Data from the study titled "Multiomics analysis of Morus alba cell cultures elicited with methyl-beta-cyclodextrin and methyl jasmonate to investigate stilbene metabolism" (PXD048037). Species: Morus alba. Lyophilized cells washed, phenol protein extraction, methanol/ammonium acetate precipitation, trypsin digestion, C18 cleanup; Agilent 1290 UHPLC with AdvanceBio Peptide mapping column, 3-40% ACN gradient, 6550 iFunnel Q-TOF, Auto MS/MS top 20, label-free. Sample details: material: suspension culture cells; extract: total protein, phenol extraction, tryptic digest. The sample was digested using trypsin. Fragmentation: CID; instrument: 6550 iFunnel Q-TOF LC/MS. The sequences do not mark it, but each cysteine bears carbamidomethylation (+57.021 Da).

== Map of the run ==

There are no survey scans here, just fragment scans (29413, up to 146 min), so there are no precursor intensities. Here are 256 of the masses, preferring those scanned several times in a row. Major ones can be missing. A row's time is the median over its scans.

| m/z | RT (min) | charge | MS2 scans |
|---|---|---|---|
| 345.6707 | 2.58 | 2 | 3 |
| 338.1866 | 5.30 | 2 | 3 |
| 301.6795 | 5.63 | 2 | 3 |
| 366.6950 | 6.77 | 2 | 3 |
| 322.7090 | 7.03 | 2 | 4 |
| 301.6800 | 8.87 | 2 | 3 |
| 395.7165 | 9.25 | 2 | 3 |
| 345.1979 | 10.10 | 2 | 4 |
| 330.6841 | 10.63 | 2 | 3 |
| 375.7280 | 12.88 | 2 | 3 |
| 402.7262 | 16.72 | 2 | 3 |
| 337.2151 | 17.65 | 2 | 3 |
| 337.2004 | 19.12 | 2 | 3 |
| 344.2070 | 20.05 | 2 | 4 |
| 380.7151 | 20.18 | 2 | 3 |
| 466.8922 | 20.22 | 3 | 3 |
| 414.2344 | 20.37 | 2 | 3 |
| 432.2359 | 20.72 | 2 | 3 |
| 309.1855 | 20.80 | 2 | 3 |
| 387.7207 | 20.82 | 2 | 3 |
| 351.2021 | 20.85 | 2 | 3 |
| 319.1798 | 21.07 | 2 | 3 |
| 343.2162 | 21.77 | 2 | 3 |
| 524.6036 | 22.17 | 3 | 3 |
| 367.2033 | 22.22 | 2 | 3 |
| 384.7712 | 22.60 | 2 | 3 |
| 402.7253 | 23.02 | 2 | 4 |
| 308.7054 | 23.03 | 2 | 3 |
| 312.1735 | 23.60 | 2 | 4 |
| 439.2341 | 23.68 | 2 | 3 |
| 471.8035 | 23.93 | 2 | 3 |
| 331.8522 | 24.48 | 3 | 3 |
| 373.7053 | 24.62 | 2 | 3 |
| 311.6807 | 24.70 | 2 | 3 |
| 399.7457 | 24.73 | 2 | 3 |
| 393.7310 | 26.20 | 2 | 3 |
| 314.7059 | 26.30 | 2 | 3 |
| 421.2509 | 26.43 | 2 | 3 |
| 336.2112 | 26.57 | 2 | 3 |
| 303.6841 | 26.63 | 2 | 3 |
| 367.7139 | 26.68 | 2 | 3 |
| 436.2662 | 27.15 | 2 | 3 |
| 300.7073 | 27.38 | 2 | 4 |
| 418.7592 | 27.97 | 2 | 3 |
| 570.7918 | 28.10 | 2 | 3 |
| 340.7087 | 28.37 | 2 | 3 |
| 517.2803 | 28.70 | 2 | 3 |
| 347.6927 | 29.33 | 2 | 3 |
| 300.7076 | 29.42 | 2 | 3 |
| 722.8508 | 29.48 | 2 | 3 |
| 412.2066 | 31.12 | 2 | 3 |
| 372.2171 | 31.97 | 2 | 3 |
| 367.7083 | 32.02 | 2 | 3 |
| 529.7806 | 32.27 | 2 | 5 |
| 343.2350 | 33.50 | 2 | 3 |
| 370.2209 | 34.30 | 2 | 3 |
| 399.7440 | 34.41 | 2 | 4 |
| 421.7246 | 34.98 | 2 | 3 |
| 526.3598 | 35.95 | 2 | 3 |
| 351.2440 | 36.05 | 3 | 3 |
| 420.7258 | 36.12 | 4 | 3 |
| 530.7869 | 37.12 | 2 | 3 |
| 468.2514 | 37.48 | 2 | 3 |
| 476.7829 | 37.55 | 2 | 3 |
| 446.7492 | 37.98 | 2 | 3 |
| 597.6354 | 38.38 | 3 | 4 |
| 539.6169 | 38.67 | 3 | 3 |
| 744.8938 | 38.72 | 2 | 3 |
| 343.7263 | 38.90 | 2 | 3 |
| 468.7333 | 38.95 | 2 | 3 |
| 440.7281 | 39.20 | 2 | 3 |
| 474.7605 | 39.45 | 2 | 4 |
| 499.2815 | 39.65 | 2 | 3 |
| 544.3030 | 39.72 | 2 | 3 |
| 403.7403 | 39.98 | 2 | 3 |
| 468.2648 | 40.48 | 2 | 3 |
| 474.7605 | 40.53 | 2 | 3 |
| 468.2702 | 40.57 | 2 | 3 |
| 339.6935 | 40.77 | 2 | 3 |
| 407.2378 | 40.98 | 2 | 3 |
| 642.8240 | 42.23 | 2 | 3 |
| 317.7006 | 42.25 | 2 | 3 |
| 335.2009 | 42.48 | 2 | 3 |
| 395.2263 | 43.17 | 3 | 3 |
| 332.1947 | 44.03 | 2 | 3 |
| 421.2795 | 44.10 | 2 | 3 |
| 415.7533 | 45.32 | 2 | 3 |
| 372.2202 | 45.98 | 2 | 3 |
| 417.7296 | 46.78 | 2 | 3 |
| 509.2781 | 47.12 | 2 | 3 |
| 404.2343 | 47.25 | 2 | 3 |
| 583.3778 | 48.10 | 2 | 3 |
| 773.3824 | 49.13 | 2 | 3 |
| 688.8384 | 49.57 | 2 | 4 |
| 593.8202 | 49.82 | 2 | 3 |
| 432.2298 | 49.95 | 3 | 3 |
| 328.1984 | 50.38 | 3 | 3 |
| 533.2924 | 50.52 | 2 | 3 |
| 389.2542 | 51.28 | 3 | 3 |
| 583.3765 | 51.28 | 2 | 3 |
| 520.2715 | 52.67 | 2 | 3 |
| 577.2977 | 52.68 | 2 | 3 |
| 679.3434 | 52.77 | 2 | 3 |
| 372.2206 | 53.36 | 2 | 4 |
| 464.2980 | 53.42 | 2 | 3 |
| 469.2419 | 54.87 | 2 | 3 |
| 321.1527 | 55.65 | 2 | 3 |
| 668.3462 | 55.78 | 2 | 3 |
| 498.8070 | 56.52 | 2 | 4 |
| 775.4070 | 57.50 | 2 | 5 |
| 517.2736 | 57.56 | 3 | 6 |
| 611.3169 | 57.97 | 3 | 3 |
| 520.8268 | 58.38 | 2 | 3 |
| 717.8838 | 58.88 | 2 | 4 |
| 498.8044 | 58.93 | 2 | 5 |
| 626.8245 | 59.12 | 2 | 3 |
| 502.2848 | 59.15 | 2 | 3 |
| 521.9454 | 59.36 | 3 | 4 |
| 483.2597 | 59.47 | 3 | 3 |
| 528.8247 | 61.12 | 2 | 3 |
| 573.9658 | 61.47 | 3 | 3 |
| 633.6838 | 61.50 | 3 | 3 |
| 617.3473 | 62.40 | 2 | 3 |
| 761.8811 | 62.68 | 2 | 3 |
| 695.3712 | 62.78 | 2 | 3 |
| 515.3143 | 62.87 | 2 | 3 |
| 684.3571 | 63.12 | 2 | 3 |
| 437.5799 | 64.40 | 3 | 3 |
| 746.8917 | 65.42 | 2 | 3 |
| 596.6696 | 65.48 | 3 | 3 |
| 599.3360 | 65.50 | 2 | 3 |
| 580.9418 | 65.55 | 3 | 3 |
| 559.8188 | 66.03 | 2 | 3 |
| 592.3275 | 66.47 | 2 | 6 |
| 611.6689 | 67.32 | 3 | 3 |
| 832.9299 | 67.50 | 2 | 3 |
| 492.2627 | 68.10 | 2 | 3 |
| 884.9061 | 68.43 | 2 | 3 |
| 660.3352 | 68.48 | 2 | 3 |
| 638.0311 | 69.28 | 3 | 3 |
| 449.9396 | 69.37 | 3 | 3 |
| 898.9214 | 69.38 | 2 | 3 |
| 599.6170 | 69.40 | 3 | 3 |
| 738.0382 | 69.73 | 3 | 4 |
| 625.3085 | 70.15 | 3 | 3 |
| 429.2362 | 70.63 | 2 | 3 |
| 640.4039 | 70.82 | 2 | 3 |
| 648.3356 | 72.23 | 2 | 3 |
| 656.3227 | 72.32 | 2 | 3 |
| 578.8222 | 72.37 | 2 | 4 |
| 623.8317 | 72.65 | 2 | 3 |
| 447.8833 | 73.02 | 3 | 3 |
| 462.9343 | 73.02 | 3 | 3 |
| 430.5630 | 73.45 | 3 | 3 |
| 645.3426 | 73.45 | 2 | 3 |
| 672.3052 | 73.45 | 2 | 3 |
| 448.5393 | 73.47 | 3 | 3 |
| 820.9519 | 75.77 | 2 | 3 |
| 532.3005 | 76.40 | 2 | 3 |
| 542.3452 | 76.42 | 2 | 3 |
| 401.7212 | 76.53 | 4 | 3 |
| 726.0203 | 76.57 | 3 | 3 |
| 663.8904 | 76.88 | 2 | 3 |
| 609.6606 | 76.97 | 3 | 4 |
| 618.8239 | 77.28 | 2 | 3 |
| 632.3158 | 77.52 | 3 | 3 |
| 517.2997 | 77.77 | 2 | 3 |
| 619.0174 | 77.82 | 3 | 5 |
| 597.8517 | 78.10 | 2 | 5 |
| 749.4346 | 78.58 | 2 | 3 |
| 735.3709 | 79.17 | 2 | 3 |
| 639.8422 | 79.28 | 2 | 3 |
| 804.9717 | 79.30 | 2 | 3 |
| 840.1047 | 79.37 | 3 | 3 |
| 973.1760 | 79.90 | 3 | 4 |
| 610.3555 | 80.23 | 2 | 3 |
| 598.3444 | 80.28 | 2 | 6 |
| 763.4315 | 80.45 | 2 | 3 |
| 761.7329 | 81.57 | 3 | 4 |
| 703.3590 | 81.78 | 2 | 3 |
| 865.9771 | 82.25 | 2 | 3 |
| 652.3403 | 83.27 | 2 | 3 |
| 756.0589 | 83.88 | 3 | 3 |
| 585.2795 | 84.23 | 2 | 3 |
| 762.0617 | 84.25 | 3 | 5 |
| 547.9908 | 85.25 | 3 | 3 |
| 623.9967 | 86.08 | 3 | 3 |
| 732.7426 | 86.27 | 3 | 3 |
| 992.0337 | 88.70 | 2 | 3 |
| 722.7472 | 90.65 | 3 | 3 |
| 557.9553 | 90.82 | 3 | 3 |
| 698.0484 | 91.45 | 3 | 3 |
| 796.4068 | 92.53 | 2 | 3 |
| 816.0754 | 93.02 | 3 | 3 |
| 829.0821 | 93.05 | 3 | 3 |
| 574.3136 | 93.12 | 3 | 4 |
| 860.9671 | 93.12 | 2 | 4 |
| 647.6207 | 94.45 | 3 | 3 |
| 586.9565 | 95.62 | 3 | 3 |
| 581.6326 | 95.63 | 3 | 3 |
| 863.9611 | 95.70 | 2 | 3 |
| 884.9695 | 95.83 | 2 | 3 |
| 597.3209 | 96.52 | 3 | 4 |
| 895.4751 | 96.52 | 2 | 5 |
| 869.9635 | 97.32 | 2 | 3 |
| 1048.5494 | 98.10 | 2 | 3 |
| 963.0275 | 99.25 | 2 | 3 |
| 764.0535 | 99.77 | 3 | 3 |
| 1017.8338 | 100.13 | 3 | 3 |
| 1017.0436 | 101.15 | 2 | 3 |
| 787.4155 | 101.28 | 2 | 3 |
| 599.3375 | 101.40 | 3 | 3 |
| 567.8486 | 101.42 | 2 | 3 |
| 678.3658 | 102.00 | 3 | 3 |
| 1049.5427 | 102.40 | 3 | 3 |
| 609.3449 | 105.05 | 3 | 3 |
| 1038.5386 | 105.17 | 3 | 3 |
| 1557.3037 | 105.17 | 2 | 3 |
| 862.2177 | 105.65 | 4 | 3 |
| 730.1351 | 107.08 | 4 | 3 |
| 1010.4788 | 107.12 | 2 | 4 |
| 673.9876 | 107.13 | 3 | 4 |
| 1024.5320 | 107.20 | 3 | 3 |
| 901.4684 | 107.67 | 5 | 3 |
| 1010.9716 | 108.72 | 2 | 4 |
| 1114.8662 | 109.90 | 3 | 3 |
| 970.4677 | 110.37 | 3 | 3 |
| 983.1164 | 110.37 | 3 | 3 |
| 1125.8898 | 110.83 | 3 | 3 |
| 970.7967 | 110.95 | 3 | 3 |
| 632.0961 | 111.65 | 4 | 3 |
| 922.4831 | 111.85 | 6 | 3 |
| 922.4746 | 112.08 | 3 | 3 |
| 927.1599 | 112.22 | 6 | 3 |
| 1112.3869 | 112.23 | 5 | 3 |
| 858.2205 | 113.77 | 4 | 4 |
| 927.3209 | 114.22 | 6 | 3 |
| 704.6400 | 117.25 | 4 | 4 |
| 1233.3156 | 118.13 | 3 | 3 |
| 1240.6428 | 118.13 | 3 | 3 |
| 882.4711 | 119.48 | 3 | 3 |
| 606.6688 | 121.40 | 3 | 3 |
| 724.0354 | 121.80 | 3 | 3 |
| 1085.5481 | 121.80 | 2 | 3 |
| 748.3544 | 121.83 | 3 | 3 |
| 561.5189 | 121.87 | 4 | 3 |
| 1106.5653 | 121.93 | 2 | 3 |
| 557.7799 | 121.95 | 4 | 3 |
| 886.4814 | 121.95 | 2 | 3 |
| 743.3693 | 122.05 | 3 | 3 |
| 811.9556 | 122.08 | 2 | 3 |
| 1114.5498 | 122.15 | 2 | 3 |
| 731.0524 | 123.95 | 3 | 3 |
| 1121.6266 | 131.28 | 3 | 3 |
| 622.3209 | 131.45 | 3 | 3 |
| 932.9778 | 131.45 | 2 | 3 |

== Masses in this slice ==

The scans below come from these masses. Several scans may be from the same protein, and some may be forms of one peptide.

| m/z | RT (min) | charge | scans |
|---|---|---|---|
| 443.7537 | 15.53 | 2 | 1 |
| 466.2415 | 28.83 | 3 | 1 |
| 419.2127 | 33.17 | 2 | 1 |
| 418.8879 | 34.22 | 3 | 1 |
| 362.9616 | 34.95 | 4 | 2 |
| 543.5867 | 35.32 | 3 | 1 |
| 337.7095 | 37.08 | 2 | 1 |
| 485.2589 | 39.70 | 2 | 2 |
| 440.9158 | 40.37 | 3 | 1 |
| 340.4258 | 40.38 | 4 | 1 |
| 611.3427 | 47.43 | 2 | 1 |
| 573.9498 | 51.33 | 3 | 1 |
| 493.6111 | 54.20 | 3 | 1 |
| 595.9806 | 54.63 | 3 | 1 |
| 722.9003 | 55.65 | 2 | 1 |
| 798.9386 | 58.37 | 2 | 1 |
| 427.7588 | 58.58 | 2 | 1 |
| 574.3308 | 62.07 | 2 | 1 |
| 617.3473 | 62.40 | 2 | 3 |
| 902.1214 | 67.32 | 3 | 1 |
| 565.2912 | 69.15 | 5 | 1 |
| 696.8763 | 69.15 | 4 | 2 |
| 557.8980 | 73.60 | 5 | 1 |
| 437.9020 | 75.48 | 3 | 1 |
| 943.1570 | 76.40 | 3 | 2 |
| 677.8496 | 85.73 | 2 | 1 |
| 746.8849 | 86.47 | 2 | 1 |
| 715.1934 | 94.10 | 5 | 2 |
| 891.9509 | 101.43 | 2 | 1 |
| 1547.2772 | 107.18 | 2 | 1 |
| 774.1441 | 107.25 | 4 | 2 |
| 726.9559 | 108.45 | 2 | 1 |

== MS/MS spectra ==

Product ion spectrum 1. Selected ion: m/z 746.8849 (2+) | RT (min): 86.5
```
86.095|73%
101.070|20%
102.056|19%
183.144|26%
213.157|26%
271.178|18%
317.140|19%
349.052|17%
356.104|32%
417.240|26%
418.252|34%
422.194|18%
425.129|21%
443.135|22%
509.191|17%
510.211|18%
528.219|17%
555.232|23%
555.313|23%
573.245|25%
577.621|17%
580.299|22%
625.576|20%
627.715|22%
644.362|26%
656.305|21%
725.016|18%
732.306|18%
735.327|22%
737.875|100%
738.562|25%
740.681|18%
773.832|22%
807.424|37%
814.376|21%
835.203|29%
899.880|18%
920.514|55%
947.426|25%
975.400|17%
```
Peptide call: QEDSIIYNLLER
Assignment confidence: 0.90
Protein: chorismate mutase (L484_020959, W9QTD0, Morus notabilis)
Explained peaks: 737.875 -> prec-H2O^2 | 86.095 -> immonium L/I | 920.514 -> y7 | 807.424 -> y6 | 356.104 -> b3-NH3 | 644.362 -> y5 | 417.240 -> y3 | 573.245 -> b5 | 555.232 -> b5-H2O | 443.135 -> b4-NH3 | 101.070 -> a1

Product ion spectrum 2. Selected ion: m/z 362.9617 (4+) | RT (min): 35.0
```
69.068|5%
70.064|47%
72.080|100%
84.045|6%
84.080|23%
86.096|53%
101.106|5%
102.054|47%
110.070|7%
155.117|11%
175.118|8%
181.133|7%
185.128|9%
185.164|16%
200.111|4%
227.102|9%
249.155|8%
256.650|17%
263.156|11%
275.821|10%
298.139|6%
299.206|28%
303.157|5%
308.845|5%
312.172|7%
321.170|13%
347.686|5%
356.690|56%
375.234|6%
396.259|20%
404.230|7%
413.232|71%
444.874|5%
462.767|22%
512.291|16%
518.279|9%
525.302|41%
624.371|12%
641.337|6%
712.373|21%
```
Peptide call: KVAPEVIAEHTVR
Assignment confidence: 0.99
Protein: Fructose-bisphosphate aldolase (L484_013807, W9R450, Morus notabilis)
Explained peaks: 72.080 -> immonium V | 413.232 -> y7^2 | 356.690 -> y6^2 | 86.096 -> immonium L/I | 70.064 -> immonium P | 102.054 -> immonium E | 525.302 -> b5 | 299.206 -> b3 | 84.080 -> immonium K-NH3 | 462.767 -> y8^2 | 712.373 -> y6 | 396.259 -> b4 | 256.650 -> y4^2 | 512.291 -> y4 | 321.170 -> y5^2 | 624.371 -> b6 | 263.156 -> b5^2 | 275.821 -> y7^3 | 518.279 -> y9-H2O^2 | 185.128 -> internal IA | 227.102 -> internal PE | 175.118 -> y1 | 404.230 -> y7-H2O^2 | 110.070 -> immonium H | 375.234 -> y3 | 298.139 -> internal APE | 641.337 -> y5 | 84.045 -> immonium E-H2O | 347.686 -> y6-H2O^2 | 308.845 -> y8^3 | 101.106 -> a1

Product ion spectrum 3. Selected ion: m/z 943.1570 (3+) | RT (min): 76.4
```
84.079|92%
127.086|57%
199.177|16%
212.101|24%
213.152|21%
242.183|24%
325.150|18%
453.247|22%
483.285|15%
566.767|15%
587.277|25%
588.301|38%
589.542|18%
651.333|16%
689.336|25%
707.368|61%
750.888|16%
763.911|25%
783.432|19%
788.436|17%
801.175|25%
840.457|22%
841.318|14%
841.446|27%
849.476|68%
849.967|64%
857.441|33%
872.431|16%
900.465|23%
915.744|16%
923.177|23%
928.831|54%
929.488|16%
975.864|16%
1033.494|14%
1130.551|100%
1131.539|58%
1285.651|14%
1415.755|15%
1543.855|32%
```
Peptide call: ALNDHHVLLEGTLLK(carb)PNMVTPGSEAK
Assignment confidence: 0.40
Alternatives: none of these, probability 0.60
Protein: Fructose-bisphosphate aldolase (L484_013807, W9R450, Morus notabilis), if the peptide is right
Explained peaks: 1130.551 -> y11 | 849.476 -> b15^2 | 707.368 -> b13^2 | 588.301 -> y6 | 763.911 -> b14^2 | 689.336 -> y7 | 900.465 -> b8 | 840.457 -> b15-H2O^2 | 651.333 -> y12^2 | 1033.494 -> y10

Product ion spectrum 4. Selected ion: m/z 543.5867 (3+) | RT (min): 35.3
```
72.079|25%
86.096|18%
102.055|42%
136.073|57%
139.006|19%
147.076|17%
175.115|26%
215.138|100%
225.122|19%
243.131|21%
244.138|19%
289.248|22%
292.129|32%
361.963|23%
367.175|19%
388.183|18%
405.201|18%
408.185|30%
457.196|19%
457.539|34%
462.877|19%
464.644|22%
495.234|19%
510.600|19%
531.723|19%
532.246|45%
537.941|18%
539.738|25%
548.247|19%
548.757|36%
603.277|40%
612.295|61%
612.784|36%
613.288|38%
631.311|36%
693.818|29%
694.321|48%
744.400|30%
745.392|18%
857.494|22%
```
Peptide call: ELYQNTFGDEEKR
Assignment confidence: 0.90
Protein: Patellin-3 (L484_008304, W9RNQ0, Morus notabilis)
Explained peaks: 215.138 -> a2 | 612.295 -> y10^2 | 136.073 -> immonium Y | 694.321 -> y11^2 13C | 102.055 -> a1 | 603.277 -> y10-H2O^2 | 693.818 -> y11^2 | 175.115 -> y1 | 539.738 -> y9-NH3^2 | 243.131 -> b2 | 548.247 -> y9^2 | 367.175 -> y6^2 | 462.877 -> y11^3 | 225.122 -> b2-H2O | 86.096 -> immonium L/I | 388.183 -> b3-H2O

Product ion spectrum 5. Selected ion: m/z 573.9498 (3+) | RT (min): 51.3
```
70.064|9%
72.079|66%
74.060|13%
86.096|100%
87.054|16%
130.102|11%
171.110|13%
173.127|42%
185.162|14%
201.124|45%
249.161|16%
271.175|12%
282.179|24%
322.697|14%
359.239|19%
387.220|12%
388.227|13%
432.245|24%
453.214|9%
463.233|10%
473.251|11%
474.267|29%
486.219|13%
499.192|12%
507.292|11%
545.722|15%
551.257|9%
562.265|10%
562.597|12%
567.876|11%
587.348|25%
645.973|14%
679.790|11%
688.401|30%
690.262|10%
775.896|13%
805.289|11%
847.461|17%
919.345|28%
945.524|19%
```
Peptide call: DRTDDSDNLTLDAIR
Assignment confidence: 0.90
Protein: chorismate mutase (L484_020959, W9QTD0, Morus notabilis)
Explained peaks: 86.096 -> immonium L/I | 688.401 -> y6 | 474.267 -> y4 | 919.345 -> b8 | 587.348 -> y5 | 359.239 -> y3 | 87.054 -> immonium N | 74.060 -> immonium T | 271.175 -> y2-NH3 | 805.289 -> b7 | 690.262 -> b6

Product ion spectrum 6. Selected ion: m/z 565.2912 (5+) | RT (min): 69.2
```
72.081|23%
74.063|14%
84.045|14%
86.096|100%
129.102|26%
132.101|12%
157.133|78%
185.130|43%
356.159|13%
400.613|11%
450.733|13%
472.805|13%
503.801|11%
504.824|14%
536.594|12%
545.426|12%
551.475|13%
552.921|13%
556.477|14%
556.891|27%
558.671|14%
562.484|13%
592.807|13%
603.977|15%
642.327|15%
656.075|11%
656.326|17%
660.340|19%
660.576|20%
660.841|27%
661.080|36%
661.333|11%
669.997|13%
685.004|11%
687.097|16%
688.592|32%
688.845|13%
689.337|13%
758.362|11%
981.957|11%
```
Peptide call: no reliable match

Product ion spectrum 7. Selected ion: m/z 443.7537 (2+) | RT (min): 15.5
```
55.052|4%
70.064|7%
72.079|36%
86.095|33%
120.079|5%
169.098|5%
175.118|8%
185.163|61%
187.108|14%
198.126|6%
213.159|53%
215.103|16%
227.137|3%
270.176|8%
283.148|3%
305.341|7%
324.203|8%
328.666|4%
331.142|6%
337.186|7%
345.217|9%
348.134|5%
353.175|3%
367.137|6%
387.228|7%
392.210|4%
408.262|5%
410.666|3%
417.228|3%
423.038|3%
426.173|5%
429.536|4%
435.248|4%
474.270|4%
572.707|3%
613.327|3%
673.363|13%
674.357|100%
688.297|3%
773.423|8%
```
Peptide call: LVGGSQAVR
Assignment confidence: 0.90
Protein: Mitochondrial import inner membrane translocase subunit TIM17-2 (L484_006999, W9SV38, Morus notabilis)
Explained peaks: 674.357 -> y7 | 185.163 -> a2 | 213.159 -> b2 | 72.079 -> immonium V | 86.095 -> immonium L/I | 773.423 -> y8 | 175.118 -> y1 | 435.248 -> prec-NH3^2 | 613.327 -> b7

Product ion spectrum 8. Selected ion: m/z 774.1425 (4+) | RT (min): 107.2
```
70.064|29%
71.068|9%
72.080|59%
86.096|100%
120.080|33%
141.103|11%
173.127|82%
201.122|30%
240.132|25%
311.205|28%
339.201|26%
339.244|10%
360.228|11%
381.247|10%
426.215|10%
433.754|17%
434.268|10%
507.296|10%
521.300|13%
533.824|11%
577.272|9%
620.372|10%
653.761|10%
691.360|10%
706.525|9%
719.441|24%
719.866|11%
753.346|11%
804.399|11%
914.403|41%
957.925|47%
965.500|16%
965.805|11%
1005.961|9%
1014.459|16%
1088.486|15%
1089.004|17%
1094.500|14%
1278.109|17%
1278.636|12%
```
Peptide call: TVPAAVPAIVFLSGGQSEEEATLNLNAMNK, carrying a sodium ion in place of a proton (+21.982 Da) at an undetermined site
Assignment confidence: 0.40
Alternatives: none of these, probability 0.60
Protein: Fructose-bisphosphate aldolase (L484_013807, W9R450, Morus notabilis), if the peptide is right
Explained peaks: 86.096 -> immonium L/I | 173.127 -> a2 | 72.080 -> immonium V | 957.925 -> y18^2 | 914.403 -> y17^2 | 120.080 -> immonium F | 201.122 -> b2 | 70.064 -> immonium P | 339.201 -> internal VPAA | 240.132 -> internal PAA | 1278.109 -> y24^2 | 1014.459 -> y19^2 | 521.300 -> b6-H2O | 360.228 -> internal IVF | 804.399 -> y7 | 381.247 -> internal VPAI | 1005.961 -> y19-NH3^2 | 577.272 -> y5

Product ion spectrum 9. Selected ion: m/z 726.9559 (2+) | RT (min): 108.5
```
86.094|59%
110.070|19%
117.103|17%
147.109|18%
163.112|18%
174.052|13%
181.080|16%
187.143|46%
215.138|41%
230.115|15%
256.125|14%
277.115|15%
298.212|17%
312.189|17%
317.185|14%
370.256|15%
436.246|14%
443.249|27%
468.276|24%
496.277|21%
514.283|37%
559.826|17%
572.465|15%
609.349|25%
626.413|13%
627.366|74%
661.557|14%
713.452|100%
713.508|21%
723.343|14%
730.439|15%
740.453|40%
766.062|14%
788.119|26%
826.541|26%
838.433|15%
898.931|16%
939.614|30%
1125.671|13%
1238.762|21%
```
Peptide call: TLLDALIPASVVLK
Assignment confidence: 0.90
Protein: Putative 3,4-dihydroxy-2-butanone kinase (L484_011342, W9R970, Morus notabilis)
Explained peaks: 713.452 -> y7 | 627.366 -> b6 | 86.094 -> immonium L/I | 187.143 -> a2 | 215.138 -> b2 | 740.453 -> b7 | 514.283 -> b5 | 939.614 -> y9 | 443.249 -> b4 | 826.541 -> y8 | 609.349 -> b6-H2O | 496.277 -> b5-H2O | 1238.762 -> y12 | 298.212 -> internal ALI | 256.125 -> internal PAS | 1125.671 -> y11

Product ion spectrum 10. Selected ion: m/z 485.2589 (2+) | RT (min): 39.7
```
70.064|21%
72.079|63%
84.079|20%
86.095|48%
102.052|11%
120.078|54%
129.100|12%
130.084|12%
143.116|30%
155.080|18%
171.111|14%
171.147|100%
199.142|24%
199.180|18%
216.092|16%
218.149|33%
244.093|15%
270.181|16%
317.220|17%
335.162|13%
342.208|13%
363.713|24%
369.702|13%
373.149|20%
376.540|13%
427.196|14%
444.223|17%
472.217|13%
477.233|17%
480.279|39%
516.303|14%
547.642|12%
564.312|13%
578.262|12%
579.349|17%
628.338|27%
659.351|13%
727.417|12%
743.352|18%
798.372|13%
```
Peptide call: ENFVYVAK
Assignment confidence: 0.99
Protein: 14-3-3-like protein B (L484_005788, W9S924, Morus notabilis)
Explained peaks: 72.079 -> immonium V | 120.078 -> immonium F | 480.279 -> y4 | 218.149 -> y2 | 363.713 -> y6^2 | 373.149 -> b3-H2O | 579.349 -> y5 | 317.220 -> y3 | 244.093 -> b2 | 472.217 -> b4-H2O | 130.084 -> y1-NH3

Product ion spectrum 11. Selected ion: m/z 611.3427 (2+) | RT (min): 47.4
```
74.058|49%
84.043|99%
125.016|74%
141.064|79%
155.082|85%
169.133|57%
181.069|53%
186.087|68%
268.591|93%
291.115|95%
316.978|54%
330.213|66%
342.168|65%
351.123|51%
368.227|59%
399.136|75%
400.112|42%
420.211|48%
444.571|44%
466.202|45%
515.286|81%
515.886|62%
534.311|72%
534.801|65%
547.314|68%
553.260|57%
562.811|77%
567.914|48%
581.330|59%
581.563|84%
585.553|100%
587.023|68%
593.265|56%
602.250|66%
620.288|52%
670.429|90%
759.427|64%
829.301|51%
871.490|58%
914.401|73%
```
Peptide call: PGPVSDPSKLPK
Assignment confidence: 0.30
Alternatives: none of these, probability 0.70
Protein: Glutamine synthetase (L484_004957, W9SA98, Morus notabilis), if the peptide is right
Explained peaks: 155.082 -> b2 | 562.811 -> y11^2 | 534.311 -> y10^2 | 871.490 -> y8 | 553.260 -> b6

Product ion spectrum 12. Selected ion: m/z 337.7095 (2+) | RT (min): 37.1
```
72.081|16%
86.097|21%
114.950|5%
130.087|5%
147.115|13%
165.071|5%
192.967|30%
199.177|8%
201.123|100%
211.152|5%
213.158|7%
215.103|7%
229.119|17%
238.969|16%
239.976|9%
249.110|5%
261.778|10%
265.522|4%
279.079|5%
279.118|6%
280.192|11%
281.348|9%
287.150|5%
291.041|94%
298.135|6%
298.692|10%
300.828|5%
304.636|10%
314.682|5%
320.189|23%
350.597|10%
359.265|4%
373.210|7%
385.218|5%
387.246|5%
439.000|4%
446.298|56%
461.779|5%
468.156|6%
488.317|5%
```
Peptide call: no reliable match

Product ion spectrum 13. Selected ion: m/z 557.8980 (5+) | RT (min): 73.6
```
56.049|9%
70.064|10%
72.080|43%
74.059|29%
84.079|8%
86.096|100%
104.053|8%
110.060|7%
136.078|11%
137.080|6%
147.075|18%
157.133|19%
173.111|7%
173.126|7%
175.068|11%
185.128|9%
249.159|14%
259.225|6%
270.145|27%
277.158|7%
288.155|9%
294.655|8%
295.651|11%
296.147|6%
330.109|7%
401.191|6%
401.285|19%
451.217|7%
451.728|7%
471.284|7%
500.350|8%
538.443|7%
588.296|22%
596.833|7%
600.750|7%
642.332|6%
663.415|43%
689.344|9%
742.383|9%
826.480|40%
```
Peptide call: unidentified

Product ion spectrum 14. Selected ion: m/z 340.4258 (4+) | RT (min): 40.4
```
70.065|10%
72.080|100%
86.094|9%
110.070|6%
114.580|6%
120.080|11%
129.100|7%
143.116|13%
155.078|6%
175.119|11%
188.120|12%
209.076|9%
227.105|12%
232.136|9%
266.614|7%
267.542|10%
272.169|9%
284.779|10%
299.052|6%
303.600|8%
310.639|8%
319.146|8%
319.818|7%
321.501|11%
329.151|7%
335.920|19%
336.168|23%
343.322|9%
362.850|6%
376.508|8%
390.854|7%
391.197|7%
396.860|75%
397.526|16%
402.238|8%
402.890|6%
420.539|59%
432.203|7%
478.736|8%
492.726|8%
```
Peptide call: VAPEVIAEHTVR with a calcium ion in place of two protons (+37.947 Da) (unlocalised)
Assignment confidence: 0.75
Alternatives: none of these, probability 0.25
Protein: Fructose-bisphosphate aldolase (L484_013807, W9R450, Morus notabilis), if the peptide is right
Explained peaks: 72.080 -> immonium V | 396.860 -> y10^3 | 420.539 -> y11^3 | 336.168 -> prec-NH3^4 | 335.920 -> prec-H2O^4 | 143.116 -> a2 | 188.120 -> y3^2 | 175.119 -> y1 | 70.065 -> immonium P | 492.726 -> b9^2 | 432.203 -> y7^2 | 110.070 -> immonium H

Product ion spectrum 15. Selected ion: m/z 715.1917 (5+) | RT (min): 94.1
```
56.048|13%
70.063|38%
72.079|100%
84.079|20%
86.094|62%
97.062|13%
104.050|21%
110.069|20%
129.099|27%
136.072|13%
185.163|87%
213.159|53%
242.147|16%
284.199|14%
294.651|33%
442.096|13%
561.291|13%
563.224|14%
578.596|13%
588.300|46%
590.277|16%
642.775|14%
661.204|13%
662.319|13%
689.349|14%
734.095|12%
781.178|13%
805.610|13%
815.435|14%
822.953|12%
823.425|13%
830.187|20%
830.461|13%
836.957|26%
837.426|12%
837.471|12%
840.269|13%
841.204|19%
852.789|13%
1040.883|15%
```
Peptide call: no reliable match

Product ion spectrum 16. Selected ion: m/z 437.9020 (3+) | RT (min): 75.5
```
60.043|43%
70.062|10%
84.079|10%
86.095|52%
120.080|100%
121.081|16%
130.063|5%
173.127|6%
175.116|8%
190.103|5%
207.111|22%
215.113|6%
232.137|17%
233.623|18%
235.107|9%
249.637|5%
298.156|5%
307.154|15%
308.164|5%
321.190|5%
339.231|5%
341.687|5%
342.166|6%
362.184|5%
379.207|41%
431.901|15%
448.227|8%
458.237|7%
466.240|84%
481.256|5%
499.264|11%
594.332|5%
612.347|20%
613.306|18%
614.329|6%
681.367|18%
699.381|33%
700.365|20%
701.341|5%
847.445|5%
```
Peptide call: KPWSLSFSFGR
Assignment confidence: 0.99
Protein: Fructose-bisphosphate aldolase (L484_013807, W9R450, Morus notabilis)
Explained peaks: 120.080 -> immonium F | 466.240 -> y4 | 86.095 -> immonium L/I | 60.043 -> immonium S | 379.207 -> y3 | 699.381 -> b6 | 207.111 -> internal SF-CO | 612.347 -> b5 | 681.367 -> b6-H2O | 233.623 -> y4^2 | 613.306 -> y5 | 232.137 -> y2 | 121.081 -> immonium F 13C | 431.901 -> prec-H2O^3 | 307.154 -> y5^2 | 499.264 -> b4 | 70.062 -> immonium P | 235.107 -> internal SF | 175.116 -> y1 | 448.227 -> y4-H2O | 458.237 -> b8-H2O^2 | 342.166 -> y6-NH3^2 | 215.113 -> y2-NH3 | 594.332 -> b5-H2O | 362.184 -> y3-NH3 | 298.156 -> y5-H2O^2 | 341.687 -> b6-NH3^2 | 481.256 -> b4-H2O

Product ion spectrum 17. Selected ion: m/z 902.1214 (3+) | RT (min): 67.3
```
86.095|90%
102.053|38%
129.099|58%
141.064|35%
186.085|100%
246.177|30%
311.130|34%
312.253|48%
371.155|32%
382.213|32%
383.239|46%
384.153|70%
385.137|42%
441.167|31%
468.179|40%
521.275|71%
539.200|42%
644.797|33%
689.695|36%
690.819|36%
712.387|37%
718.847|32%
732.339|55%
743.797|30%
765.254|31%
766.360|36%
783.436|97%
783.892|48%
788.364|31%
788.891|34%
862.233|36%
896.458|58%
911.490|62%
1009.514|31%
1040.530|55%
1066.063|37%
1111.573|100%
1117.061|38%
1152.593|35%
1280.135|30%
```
Peptide call: ANSEATLGTYKGDATLAEGAAESLHVK
Assignment confidence: 0.90
Protein: Fructose-bisphosphate aldolase (L484_013807, W9R450, Morus notabilis)
Explained peaks: 186.085 -> b2 | 1111.573 -> y11 | 783.436 -> y7 | 86.095 -> immonium L/I | 384.153 -> b4-H2O | 911.490 -> y9 | 896.458 -> prec-NH3^3 | 732.339 -> b15-NH3^2 | 1040.530 -> y10 | 383.239 -> y3 | 385.137 -> b4-NH3 | 102.053 -> immonium E | 1066.063 -> y21^2 | 712.387 -> y6 | 788.891 -> b16-NH3^2 | 1009.514 -> y20^2 | 246.177 -> y2

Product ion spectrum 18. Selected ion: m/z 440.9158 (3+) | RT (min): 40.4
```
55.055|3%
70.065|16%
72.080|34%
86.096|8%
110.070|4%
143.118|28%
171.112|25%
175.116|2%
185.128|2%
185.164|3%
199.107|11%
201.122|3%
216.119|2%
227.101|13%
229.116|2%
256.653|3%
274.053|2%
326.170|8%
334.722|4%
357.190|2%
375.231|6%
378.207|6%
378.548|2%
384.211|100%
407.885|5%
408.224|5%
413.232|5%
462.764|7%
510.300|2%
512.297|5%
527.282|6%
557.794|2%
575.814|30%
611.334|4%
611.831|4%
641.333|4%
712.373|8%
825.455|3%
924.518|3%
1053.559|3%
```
Compared with scan 2, the neutral mass is about 128.09 Da lighter. The peaks in common include scan 2's y1, y3, y4, y4^2, y5, y6, y7^2 and y8^2. Moved by the same mass: scan 2's b3 to 171.112 (b2 here).
Peptide call: VAPEVIAEHTVR
Assignment confidence: 0.99
Protein: Fructose-bisphosphate aldolase (L484_013807, W9R450, Morus notabilis)
Explained peaks: 384.211 -> y10^3 | 72.080 -> immonium V | 575.814 -> y10^2 | 143.118 -> a2 | 171.112 -> b2 | 70.065 -> immonium P | 227.101 -> internal PE | 199.107 -> internal PE-CO | 326.170 -> internal PEV | 86.096 -> immonium L/I | 712.373 -> y6 | 462.764 -> y8^2 | 527.282 -> y9^2 | 375.231 -> y3 | 413.232 -> y7^2 | 512.297 -> y4 | 611.831 -> y11^2 13C | 611.334 -> y11^2 | 110.070 -> immonium H | 641.333 -> y5 | 825.455 -> y7 | 256.653 -> y4^2 | 924.518 -> y8 | 1053.559 -> y9 | 201.122 -> internal TV | 185.128 -> internal IA | 175.116 -> y1 | 229.116 -> internal EV

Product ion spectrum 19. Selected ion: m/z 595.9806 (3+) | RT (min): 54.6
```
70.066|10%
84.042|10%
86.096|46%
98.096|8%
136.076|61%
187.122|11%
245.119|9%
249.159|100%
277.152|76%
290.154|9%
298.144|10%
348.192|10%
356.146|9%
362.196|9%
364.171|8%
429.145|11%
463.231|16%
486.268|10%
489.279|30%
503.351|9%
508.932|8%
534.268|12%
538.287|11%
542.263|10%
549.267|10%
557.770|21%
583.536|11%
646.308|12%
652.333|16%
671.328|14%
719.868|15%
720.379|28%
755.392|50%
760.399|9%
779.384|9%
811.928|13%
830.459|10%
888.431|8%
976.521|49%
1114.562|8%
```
Peptide call: YIAPEHVPVQYGGLSR
Assignment confidence: 0.90
Protein: Patellin-3 (L484_008304, W9RNQ0, Morus notabilis)
Explained peaks: 249.159 -> a2 | 277.152 -> b2 | 136.076 -> immonium Y | 755.392 -> y14^2 | 976.521 -> y9 | 86.096 -> immonium L/I | 489.279 -> y5 | 463.231 -> internal PEHV | 652.333 -> y6 | 719.868 -> y13^2 | 811.928 -> y15^2 | 538.287 -> y10^2 | 70.066 -> immonium P | 348.192 -> b3 | 245.119 -> y2-NH3

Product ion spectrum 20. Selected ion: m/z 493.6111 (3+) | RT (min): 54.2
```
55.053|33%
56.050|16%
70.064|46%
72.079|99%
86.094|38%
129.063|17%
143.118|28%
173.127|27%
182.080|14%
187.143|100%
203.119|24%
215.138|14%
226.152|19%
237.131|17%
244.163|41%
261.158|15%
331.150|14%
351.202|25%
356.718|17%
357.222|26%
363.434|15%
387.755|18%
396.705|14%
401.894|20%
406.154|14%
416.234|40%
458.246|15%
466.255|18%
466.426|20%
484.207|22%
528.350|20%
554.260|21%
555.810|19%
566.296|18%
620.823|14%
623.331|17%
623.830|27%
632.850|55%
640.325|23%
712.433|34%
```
Peptide call: TLPGPVSDPSK(carb)LPK
Assignment confidence: 0.30
Alternatives: TLPGPVSDPSKLPK(carb), probability 0.05; none of these, probability 0.65
Positional isomers that this scan does not fully resolve.
Protein: Glutamine synthetase (L484_004957, W9SA98, Morus notabilis), if the peptide is right
Explained peaks (first sequence): 187.143 -> a2 | 72.079 -> immonium V | 632.850 -> y12^2 | 70.064 -> immonium P | 244.163 -> y2 | 86.094 -> immonium L/I | 712.433 -> y6 | 351.202 -> b4-H2O | 528.350 -> y4 | 555.810 -> y10^2 | 226.152 -> y2-H2O | 356.718 -> y6^2 | 215.138 -> b2

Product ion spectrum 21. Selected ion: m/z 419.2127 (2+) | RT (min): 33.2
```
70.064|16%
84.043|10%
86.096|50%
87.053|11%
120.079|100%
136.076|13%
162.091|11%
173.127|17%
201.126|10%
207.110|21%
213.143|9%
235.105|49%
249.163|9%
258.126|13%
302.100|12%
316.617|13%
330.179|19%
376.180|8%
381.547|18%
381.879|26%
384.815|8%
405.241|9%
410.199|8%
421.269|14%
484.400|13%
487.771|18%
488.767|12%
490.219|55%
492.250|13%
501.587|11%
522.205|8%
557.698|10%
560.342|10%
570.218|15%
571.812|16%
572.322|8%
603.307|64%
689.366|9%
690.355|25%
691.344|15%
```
Peptide call: FSLGEER
Assignment confidence: 0.75
Alternatives: none of these, probability 0.25
Protein: Aminopeptidase N (L484_024255, W9QHB9, Morus notabilis), if the peptide is right
Explained peaks: 120.079 -> immonium F | 603.307 -> y5 | 490.219 -> y4 | 86.096 -> immonium L/I | 235.105 -> b2 | 690.355 -> y6 | 207.110 -> a2 | 330.179 -> b3-H2O | 84.043 -> immonium E-H2O | 410.199 -> prec-H2O^2

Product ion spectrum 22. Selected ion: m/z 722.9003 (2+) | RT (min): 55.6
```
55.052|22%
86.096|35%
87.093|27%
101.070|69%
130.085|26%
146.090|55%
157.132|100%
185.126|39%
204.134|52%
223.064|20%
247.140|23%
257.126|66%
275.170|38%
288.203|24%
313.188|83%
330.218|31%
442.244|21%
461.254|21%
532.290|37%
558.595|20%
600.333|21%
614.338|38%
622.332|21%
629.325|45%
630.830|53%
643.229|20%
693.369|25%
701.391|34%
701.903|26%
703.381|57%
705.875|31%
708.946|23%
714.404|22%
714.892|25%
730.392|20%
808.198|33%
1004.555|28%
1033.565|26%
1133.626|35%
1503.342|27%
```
Peptide call: ALQQSTLK(carb)AWAGK
Assignment confidence: 0.90
Protein: Fructose-bisphosphate aldolase (L484_013807, W9R450, Morus notabilis)
Explained peaks: 157.132 -> a2 | 313.188 -> b3 | 101.070 -> immonium Q | 257.126 -> internal QQ | 703.381 -> y6 | 630.830 -> y11^2 | 204.134 -> y2 | 629.325 -> b6 | 185.126 -> b2 | 275.170 -> y3 | 532.290 -> y5 | 86.096 -> immonium L/I | 1004.555 -> y9 | 130.085 -> y1-NH3 | 461.254 -> y4 | 622.332 -> y11-NH3^2

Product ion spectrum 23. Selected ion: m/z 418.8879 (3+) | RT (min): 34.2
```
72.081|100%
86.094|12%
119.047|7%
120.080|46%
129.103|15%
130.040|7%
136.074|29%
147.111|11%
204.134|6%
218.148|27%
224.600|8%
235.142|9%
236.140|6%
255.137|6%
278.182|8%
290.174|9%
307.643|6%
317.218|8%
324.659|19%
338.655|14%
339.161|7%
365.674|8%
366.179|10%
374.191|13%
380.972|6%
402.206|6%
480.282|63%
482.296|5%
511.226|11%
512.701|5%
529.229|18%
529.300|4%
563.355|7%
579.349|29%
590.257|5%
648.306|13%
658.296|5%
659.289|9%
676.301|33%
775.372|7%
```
Compared with scan 10, the neutral mass is about 285.14 Da heavier. Shared peaks include scan 10's y2, y3, y4 and y5. Moved by the same mass: that scan's b2 to 529.229 (b4 here).
Peptide call: ERENFVYVAK
Assignment confidence: 0.99
Protein: 14-3-3-like protein B (L484_005788, W9S924, Morus notabilis)
Explained peaks: 72.081 -> immonium V | 480.282 -> y4 | 120.080 -> immonium F | 676.301 -> b5 | 136.074 -> immonium Y | 579.349 -> y5 | 218.148 -> y2 | 529.229 -> b4 | 129.103 -> y1-H2O | 338.655 -> b5^2 | 648.306 -> a5 | 511.226 -> b4-H2O | 147.111 -> y1 | 659.289 -> b5-NH3 | 290.174 -> y5^2 | 317.218 -> y3 | 775.372 -> b6 | 658.296 -> b5-H2O

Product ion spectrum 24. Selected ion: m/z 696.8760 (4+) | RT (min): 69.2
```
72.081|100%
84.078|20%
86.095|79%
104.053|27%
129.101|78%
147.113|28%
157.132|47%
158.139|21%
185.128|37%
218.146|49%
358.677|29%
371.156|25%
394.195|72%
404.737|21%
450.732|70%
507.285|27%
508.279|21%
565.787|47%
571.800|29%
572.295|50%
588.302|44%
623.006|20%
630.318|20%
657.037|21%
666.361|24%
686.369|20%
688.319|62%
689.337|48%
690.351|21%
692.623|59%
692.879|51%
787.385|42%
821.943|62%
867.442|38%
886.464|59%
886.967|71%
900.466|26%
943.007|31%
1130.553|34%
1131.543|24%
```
Peptide call: ALNDHHVLLEGTLLKPNMVTPGSEAK
Assignment confidence: 0.99
Protein: Fructose-bisphosphate aldolase (L484_013807, W9R450, Morus notabilis)
Explained peaks: 72.081 -> immonium V | 86.095 -> immonium L/I | 129.101 -> y1-H2O | 394.195 -> b7^2 | 886.967 -> y17^2 13C | 450.732 -> b8^2 | 688.319 -> b6 | 821.943 -> y16^2 | 886.464 -> y17^2 | 692.623 -> prec-NH3^4 | 692.879 -> prec-NH3^4 13C | 218.146 -> y2 | 689.337 -> y7 | 157.132 -> a2 | 565.787 -> y11^2 | 588.302 -> y6 | 787.385 -> b7 | 867.442 -> y24^3 | 185.128 -> b2 | 1130.553 -> y11 | 943.007 -> y18^2 | 571.800 -> b10^2 | 147.113 -> y1 | 104.053 -> immonium M | 507.285 -> b9^2 | 900.466 -> b8 | 371.156 -> internal PGSE | 666.361 -> b18^3 | 686.369 -> y13^2

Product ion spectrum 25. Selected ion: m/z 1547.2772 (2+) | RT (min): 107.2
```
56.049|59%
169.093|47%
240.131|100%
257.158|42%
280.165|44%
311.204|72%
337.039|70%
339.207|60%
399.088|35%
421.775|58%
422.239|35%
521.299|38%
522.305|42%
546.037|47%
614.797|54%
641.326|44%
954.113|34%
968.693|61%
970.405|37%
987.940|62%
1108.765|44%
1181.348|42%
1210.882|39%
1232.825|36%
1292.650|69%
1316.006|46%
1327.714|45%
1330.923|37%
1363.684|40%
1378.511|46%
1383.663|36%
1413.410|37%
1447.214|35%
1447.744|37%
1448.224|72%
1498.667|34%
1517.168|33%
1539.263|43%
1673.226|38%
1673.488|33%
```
Peptide call: TVPAAVPAIVFLSGGQSEEEATLNLNAMNK with a sodium ion in place of a proton (+21.982 Da); the site is not settled
Assignment confidence: 0.40
Alternatives: none of these, probability 0.60
Protein: Fructose-bisphosphate aldolase (L484_013807, W9R450, Morus notabilis), if the peptide is right
Explained peaks: 280.165 -> b3-H2O | 521.299 -> b6-H2O | 1447.214 -> y28^2 | 422.239 -> b5-H2O | 1498.667 -> y13

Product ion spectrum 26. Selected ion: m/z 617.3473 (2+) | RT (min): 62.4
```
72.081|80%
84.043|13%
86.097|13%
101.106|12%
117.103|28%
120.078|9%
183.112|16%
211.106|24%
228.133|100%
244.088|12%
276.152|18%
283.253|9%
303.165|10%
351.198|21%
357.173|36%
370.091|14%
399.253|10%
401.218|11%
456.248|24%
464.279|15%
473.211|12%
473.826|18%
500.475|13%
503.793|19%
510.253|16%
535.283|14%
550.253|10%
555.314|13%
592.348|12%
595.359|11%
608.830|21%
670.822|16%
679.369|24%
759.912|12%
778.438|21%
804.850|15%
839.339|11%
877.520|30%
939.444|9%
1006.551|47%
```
Peptide call: VQEVVSQIFGK
Assignment confidence: 0.99
Protein: Heat shock 70 kDa protein, mitochondrial (L484_014800, W9SKK5, Morus notabilis)
Explained peaks: 228.133 -> b2 | 72.081 -> immonium V | 1006.551 -> y9 | 357.173 -> b3 | 877.520 -> y8 | 679.369 -> y6 | 211.106 -> b2-NH3 | 456.248 -> b4 | 608.830 -> prec-NH3^2 | 351.198 -> y3 | 778.438 -> y7 | 464.279 -> y4 | 84.043 -> immonium E-H2O | 555.314 -> b5 | 86.097 -> immonium L/I | 592.348 -> y5 | 101.106 -> immonium K | 120.078 -> immonium F

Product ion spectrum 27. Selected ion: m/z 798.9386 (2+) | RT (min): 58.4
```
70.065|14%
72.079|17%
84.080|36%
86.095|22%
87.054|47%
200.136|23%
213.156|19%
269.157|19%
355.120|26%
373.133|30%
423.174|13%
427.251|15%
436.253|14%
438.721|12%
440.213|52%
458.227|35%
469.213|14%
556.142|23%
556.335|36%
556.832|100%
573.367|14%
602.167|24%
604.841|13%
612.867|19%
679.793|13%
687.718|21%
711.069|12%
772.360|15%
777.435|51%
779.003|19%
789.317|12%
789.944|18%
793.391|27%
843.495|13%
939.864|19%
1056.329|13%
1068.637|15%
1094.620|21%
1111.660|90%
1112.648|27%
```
Peptide call: EENIPK(carb)AQAALLTR
Assignment confidence: 0.35
Alternatives: none of these, probability 0.65
Protein: Fructose-bisphosphate aldolase (L484_013807, W9R450, Morus notabilis), if the peptide is right
Explained peaks: 1111.660 -> y10 | 87.054 -> immonium N | 556.335 -> y10^2 | 373.133 -> b3 | 355.120 -> b3-H2O | 86.095 -> immonium L/I | 1094.620 -> y10-NH3 | 612.867 -> y11^2 | 789.944 -> prec-H2O^2 | 573.367 -> y5 | 70.065 -> immonium P | 843.495 -> y8

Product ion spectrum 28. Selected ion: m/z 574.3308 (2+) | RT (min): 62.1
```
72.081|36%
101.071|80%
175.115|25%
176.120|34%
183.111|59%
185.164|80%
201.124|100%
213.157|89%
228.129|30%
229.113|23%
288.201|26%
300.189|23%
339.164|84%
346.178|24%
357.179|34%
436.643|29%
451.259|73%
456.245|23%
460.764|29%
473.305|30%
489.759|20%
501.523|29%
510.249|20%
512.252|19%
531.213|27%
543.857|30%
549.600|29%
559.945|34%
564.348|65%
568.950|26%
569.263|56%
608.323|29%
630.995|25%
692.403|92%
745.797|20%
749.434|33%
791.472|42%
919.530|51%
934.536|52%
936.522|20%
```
Peptide call: EVQVQYLLR
Assignment confidence: 0.99
Protein: chorismate mutase (L484_020959, W9QTD0, Morus notabilis)
Explained peaks: 201.124 -> a2 | 692.403 -> y5 | 339.164 -> b3-H2O | 101.071 -> immonium Q | 564.348 -> y4 | 919.530 -> y7 | 791.472 -> y6 | 72.081 -> immonium V | 357.179 -> b3 | 288.201 -> y2 | 229.113 -> b2 | 456.245 -> b4

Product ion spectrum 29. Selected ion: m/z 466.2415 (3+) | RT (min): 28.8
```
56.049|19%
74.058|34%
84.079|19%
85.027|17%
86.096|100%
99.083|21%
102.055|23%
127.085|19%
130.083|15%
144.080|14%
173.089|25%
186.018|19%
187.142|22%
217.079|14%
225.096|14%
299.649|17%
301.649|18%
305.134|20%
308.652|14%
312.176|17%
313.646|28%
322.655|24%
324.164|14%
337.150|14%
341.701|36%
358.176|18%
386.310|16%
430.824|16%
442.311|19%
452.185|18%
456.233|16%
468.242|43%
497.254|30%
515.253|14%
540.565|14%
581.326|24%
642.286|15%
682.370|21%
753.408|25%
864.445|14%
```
Peptide call: AK(carb)ANSEATLGTYK
Assignment confidence: 0.25
Alternatives: (carb)-AKANSEATLGTYK, probability 0.15; none of these, probability 0.60
Positional isomers that this scan does not fully resolve.
Protein: Fructose-bisphosphate aldolase (L484_013807, W9R450, Morus notabilis), if the peptide is right
Explained peaks (first sequence): 86.096 -> immonium L/I | 468.242 -> y4 | 74.058 -> y1^2 | 313.646 -> b6-H2O^2 | 173.089 -> internal AT | 753.408 -> y7 | 322.655 -> b6^2 | 581.326 -> y5 | 102.055 -> immonium E | 682.370 -> y6 | 84.079 -> immonium K-NH3 | 456.233 -> b9-H2O^2 | 130.083 -> y1-NH3 | 217.079 -> internal SE | 864.445 -> y8-H2O | 515.253 -> b5

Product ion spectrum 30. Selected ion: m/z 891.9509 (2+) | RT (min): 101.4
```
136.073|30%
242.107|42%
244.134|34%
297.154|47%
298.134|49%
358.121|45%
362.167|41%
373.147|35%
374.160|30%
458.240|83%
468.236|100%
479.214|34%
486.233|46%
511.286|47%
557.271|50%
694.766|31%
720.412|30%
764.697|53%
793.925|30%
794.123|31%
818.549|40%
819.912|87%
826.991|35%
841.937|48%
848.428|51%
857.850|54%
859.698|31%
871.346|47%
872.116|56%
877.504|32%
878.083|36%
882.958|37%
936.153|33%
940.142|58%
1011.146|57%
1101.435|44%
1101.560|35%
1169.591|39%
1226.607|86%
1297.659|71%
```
Peptide call: SGPMLAGSGFFEAVISGR
Assignment confidence: 0.90
Protein: IAA-amino acid hydrolase ILR1-like 4 (L484_008120, W9QMT6, Morus notabilis)
Explained peaks: 819.912 -> y16^2 | 1226.607 -> y12 | 458.240 -> a5 | 1297.659 -> y13 | 848.428 -> y17^2 | 557.271 -> b6 | 486.233 -> b5 | 1169.591 -> y11 | 373.147 -> b4

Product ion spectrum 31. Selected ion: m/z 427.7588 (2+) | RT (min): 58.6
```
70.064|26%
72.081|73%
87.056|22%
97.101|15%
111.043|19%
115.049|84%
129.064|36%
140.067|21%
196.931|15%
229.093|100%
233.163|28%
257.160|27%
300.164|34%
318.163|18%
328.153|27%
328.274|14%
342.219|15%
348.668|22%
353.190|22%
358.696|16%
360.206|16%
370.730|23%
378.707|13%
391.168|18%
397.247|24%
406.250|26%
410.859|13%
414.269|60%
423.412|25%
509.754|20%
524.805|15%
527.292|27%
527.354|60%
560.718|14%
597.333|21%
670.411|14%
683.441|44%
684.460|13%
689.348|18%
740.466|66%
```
Peptide call: (carb)-AGGVLPGIK
Assignment confidence: 0.90
Protein: Fructose-bisphosphate aldolase (L484_013807, W9R450, Morus notabilis)
Explained peaks: 229.093 -> b3 | 115.049 -> b1 | 72.081 -> immonium V | 740.466 -> y8 | 414.269 -> y4 | 527.354 -> y5 | 683.441 -> y7 | 70.064 -> immonium P | 397.247 -> y4-NH3 | 370.730 -> y8^2 | 87.056 -> a1 | 342.219 -> y7^2

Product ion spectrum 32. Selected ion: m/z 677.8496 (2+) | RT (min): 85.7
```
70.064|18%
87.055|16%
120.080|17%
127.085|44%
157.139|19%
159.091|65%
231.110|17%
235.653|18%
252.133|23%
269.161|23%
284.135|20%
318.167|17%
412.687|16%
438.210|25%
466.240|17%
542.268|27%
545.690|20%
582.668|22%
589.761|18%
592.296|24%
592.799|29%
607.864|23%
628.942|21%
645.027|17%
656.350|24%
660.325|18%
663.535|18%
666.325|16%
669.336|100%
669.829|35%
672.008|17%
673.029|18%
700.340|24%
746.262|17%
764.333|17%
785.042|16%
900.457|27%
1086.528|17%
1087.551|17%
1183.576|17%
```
Peptide call: K(carb)PWSLSFSFGR
Assignment confidence: 0.90
Protein: Fructose-bisphosphate aldolase (L484_013807, W9R450, Morus notabilis)
Explained peaks: 669.336 -> prec-NH3^2 | 159.091 -> immonium W | 592.799 -> y10^2 13C | 542.268 -> b4 | 900.457 -> y8 | 438.210 -> b3-NH3 | 592.296 -> y10^2 | 700.340 -> y6 | 252.133 -> b2-NH3 | 269.161 -> b2 | 70.064 -> immonium P | 466.240 -> y4 | 1183.576 -> y10 | 120.080 -> immonium F | 1086.528 -> y9

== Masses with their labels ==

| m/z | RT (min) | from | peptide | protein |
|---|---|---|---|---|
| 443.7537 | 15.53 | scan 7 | LVGGSQAVR | Mitochondrial import inner membrane translocase subunit TIM17-2 (W9SV38) |
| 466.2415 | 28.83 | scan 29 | AK(carb)ANSEATLGTYK (only a guess) | Fructose-bisphosphate aldolase (W9R450), if the peptide is right |
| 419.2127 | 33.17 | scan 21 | FSLGEER (uncertain) | Aminopeptidase N (W9QHB9), if the peptide is right |
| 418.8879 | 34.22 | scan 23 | ERENFVYVAK | 14-3-3-like protein B (W9S924) |
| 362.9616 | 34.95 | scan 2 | KVAPEVIAEHTVR | Fructose-bisphosphate aldolase (W9R450) |
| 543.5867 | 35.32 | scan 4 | ELYQNTFGDEEKR | Patellin-3 (W9RNQ0) |
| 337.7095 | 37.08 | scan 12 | unassigned | - |
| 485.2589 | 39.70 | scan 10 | ENFVYVAK | 14-3-3-like protein B (W9S924) |
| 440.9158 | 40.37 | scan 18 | VAPEVIAEHTVR | Fructose-bisphosphate aldolase (W9R450) |
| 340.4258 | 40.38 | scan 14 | VAPEVIAEHTVR with a calcium ion in place of two protons (+37.947 Da) (unlocalised) (uncertain) | Fructose-bisphosphate aldolase (W9R450), if the peptide is right |
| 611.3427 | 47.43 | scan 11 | PGPVSDPSKLPK (only a guess) | Glutamine synthetase (W9SA98), if the peptide is right |
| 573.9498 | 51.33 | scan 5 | DRTDDSDNLTLDAIR | chorismate mutase (W9QTD0) |
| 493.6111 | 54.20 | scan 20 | TLPGPVSDPSK(carb)LPK (only a guess) | Glutamine synthetase (W9SA98), if the peptide is right |
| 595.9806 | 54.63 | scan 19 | YIAPEHVPVQYGGLSR | Patellin-3 (W9RNQ0) |
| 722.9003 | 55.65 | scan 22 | ALQQSTLK(carb)AWAGK | Fructose-bisphosphate aldolase (W9R450) |
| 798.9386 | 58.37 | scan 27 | EENIPK(carb)AQAALLTR (only a guess) | Fructose-bisphosphate aldolase (W9R450), if the peptide is right |
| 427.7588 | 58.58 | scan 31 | (carb)-AGGVLPGIK | Fructose-bisphosphate aldolase (W9R450) |
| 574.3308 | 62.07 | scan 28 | EVQVQYLLR | chorismate mutase (W9QTD0) |
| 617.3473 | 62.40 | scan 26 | VQEVVSQIFGK | Heat shock 70 kDa protein, mitochondrial (W9SKK5) |
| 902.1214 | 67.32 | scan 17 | ANSEATLGTYKGDATLAEGAAESLHVK | Fructose-bisphosphate aldolase (W9R450) |
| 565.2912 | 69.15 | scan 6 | unassigned | - |
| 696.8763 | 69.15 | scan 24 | ALNDHHVLLEGTLLKPNMVTPGSEAK | Fructose-bisphosphate aldolase (W9R450) |
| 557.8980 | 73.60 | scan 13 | unassigned | - |
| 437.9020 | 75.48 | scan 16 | KPWSLSFSFGR | Fructose-bisphosphate aldolase (W9R450) |
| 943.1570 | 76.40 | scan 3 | ALNDHHVLLEGTLLK(carb)PNMVTPGSEAK (only a guess) | Fructose-bisphosphate aldolase (W9R450), if the peptide is right |
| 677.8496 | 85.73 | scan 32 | K(carb)PWSLSFSFGR | Fructose-bisphosphate aldolase (W9R450) |
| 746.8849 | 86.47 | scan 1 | QEDSIIYNLLER | chorismate mutase (W9QTD0) |
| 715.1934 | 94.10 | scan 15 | unassigned | - |
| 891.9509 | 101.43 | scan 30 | SGPMLAGSGFFEAVISGR | IAA-amino acid hydrolase ILR1-like 4 (W9QMT6) |
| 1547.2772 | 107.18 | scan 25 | TVPAAVPAIVFLSGGQSEEEATLNLNAMNK and a sodium ion in place of a proton (+21.982 Da), position not fixed by the fragments (only a guess) | Fructose-bisphosphate aldolase (W9R450), if the peptide is right |
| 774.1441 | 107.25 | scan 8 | TVPAAVPAIVFLSGGQSEEEATLNLNAMNK, carrying a sodium ion in place of a proton (+21.982 Da) at an undetermined site (only a guess) | Fructose-bisphosphate aldolase (W9R450), if the peptide is right |
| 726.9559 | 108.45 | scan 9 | TLLDALIPASVVLK | Putative 3,4-dihydroxy-2-butanone kinase (W9R970) |

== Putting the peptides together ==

- Scans 1, 5 and 28: 3 peptides of chorismate mutase (L484_020959, W9QTD0, Morus notabilis). These scans cover residues 69-83, 89-100 and 282-290 of its 293 residues.
- Scans 2, 16, 17, 18, 22, 24, 31 and 32: 7 peptides of Fructose-bisphosphate aldolase (L484_013807, W9R450, Morus notabilis). These scans cover residues 95-103, 211-249, 288-311 and 328-354 of its 358 residues. Scans 3, 8, 14, 25, 27 and 29 may belong here too.
- Scans 4 and 19: 2 peptides of Patellin-3 (L484_008304, W9RNQ0, Morus notabilis). These scans cover residues 383-395 and 505-520 of its 635 residues.
- Scans 10 and 23: 2 peptides of 14-3-3-like protein B (L484_005788, W9S924, Morus notabilis). These scans cover residues 47-56 of its 380 residues.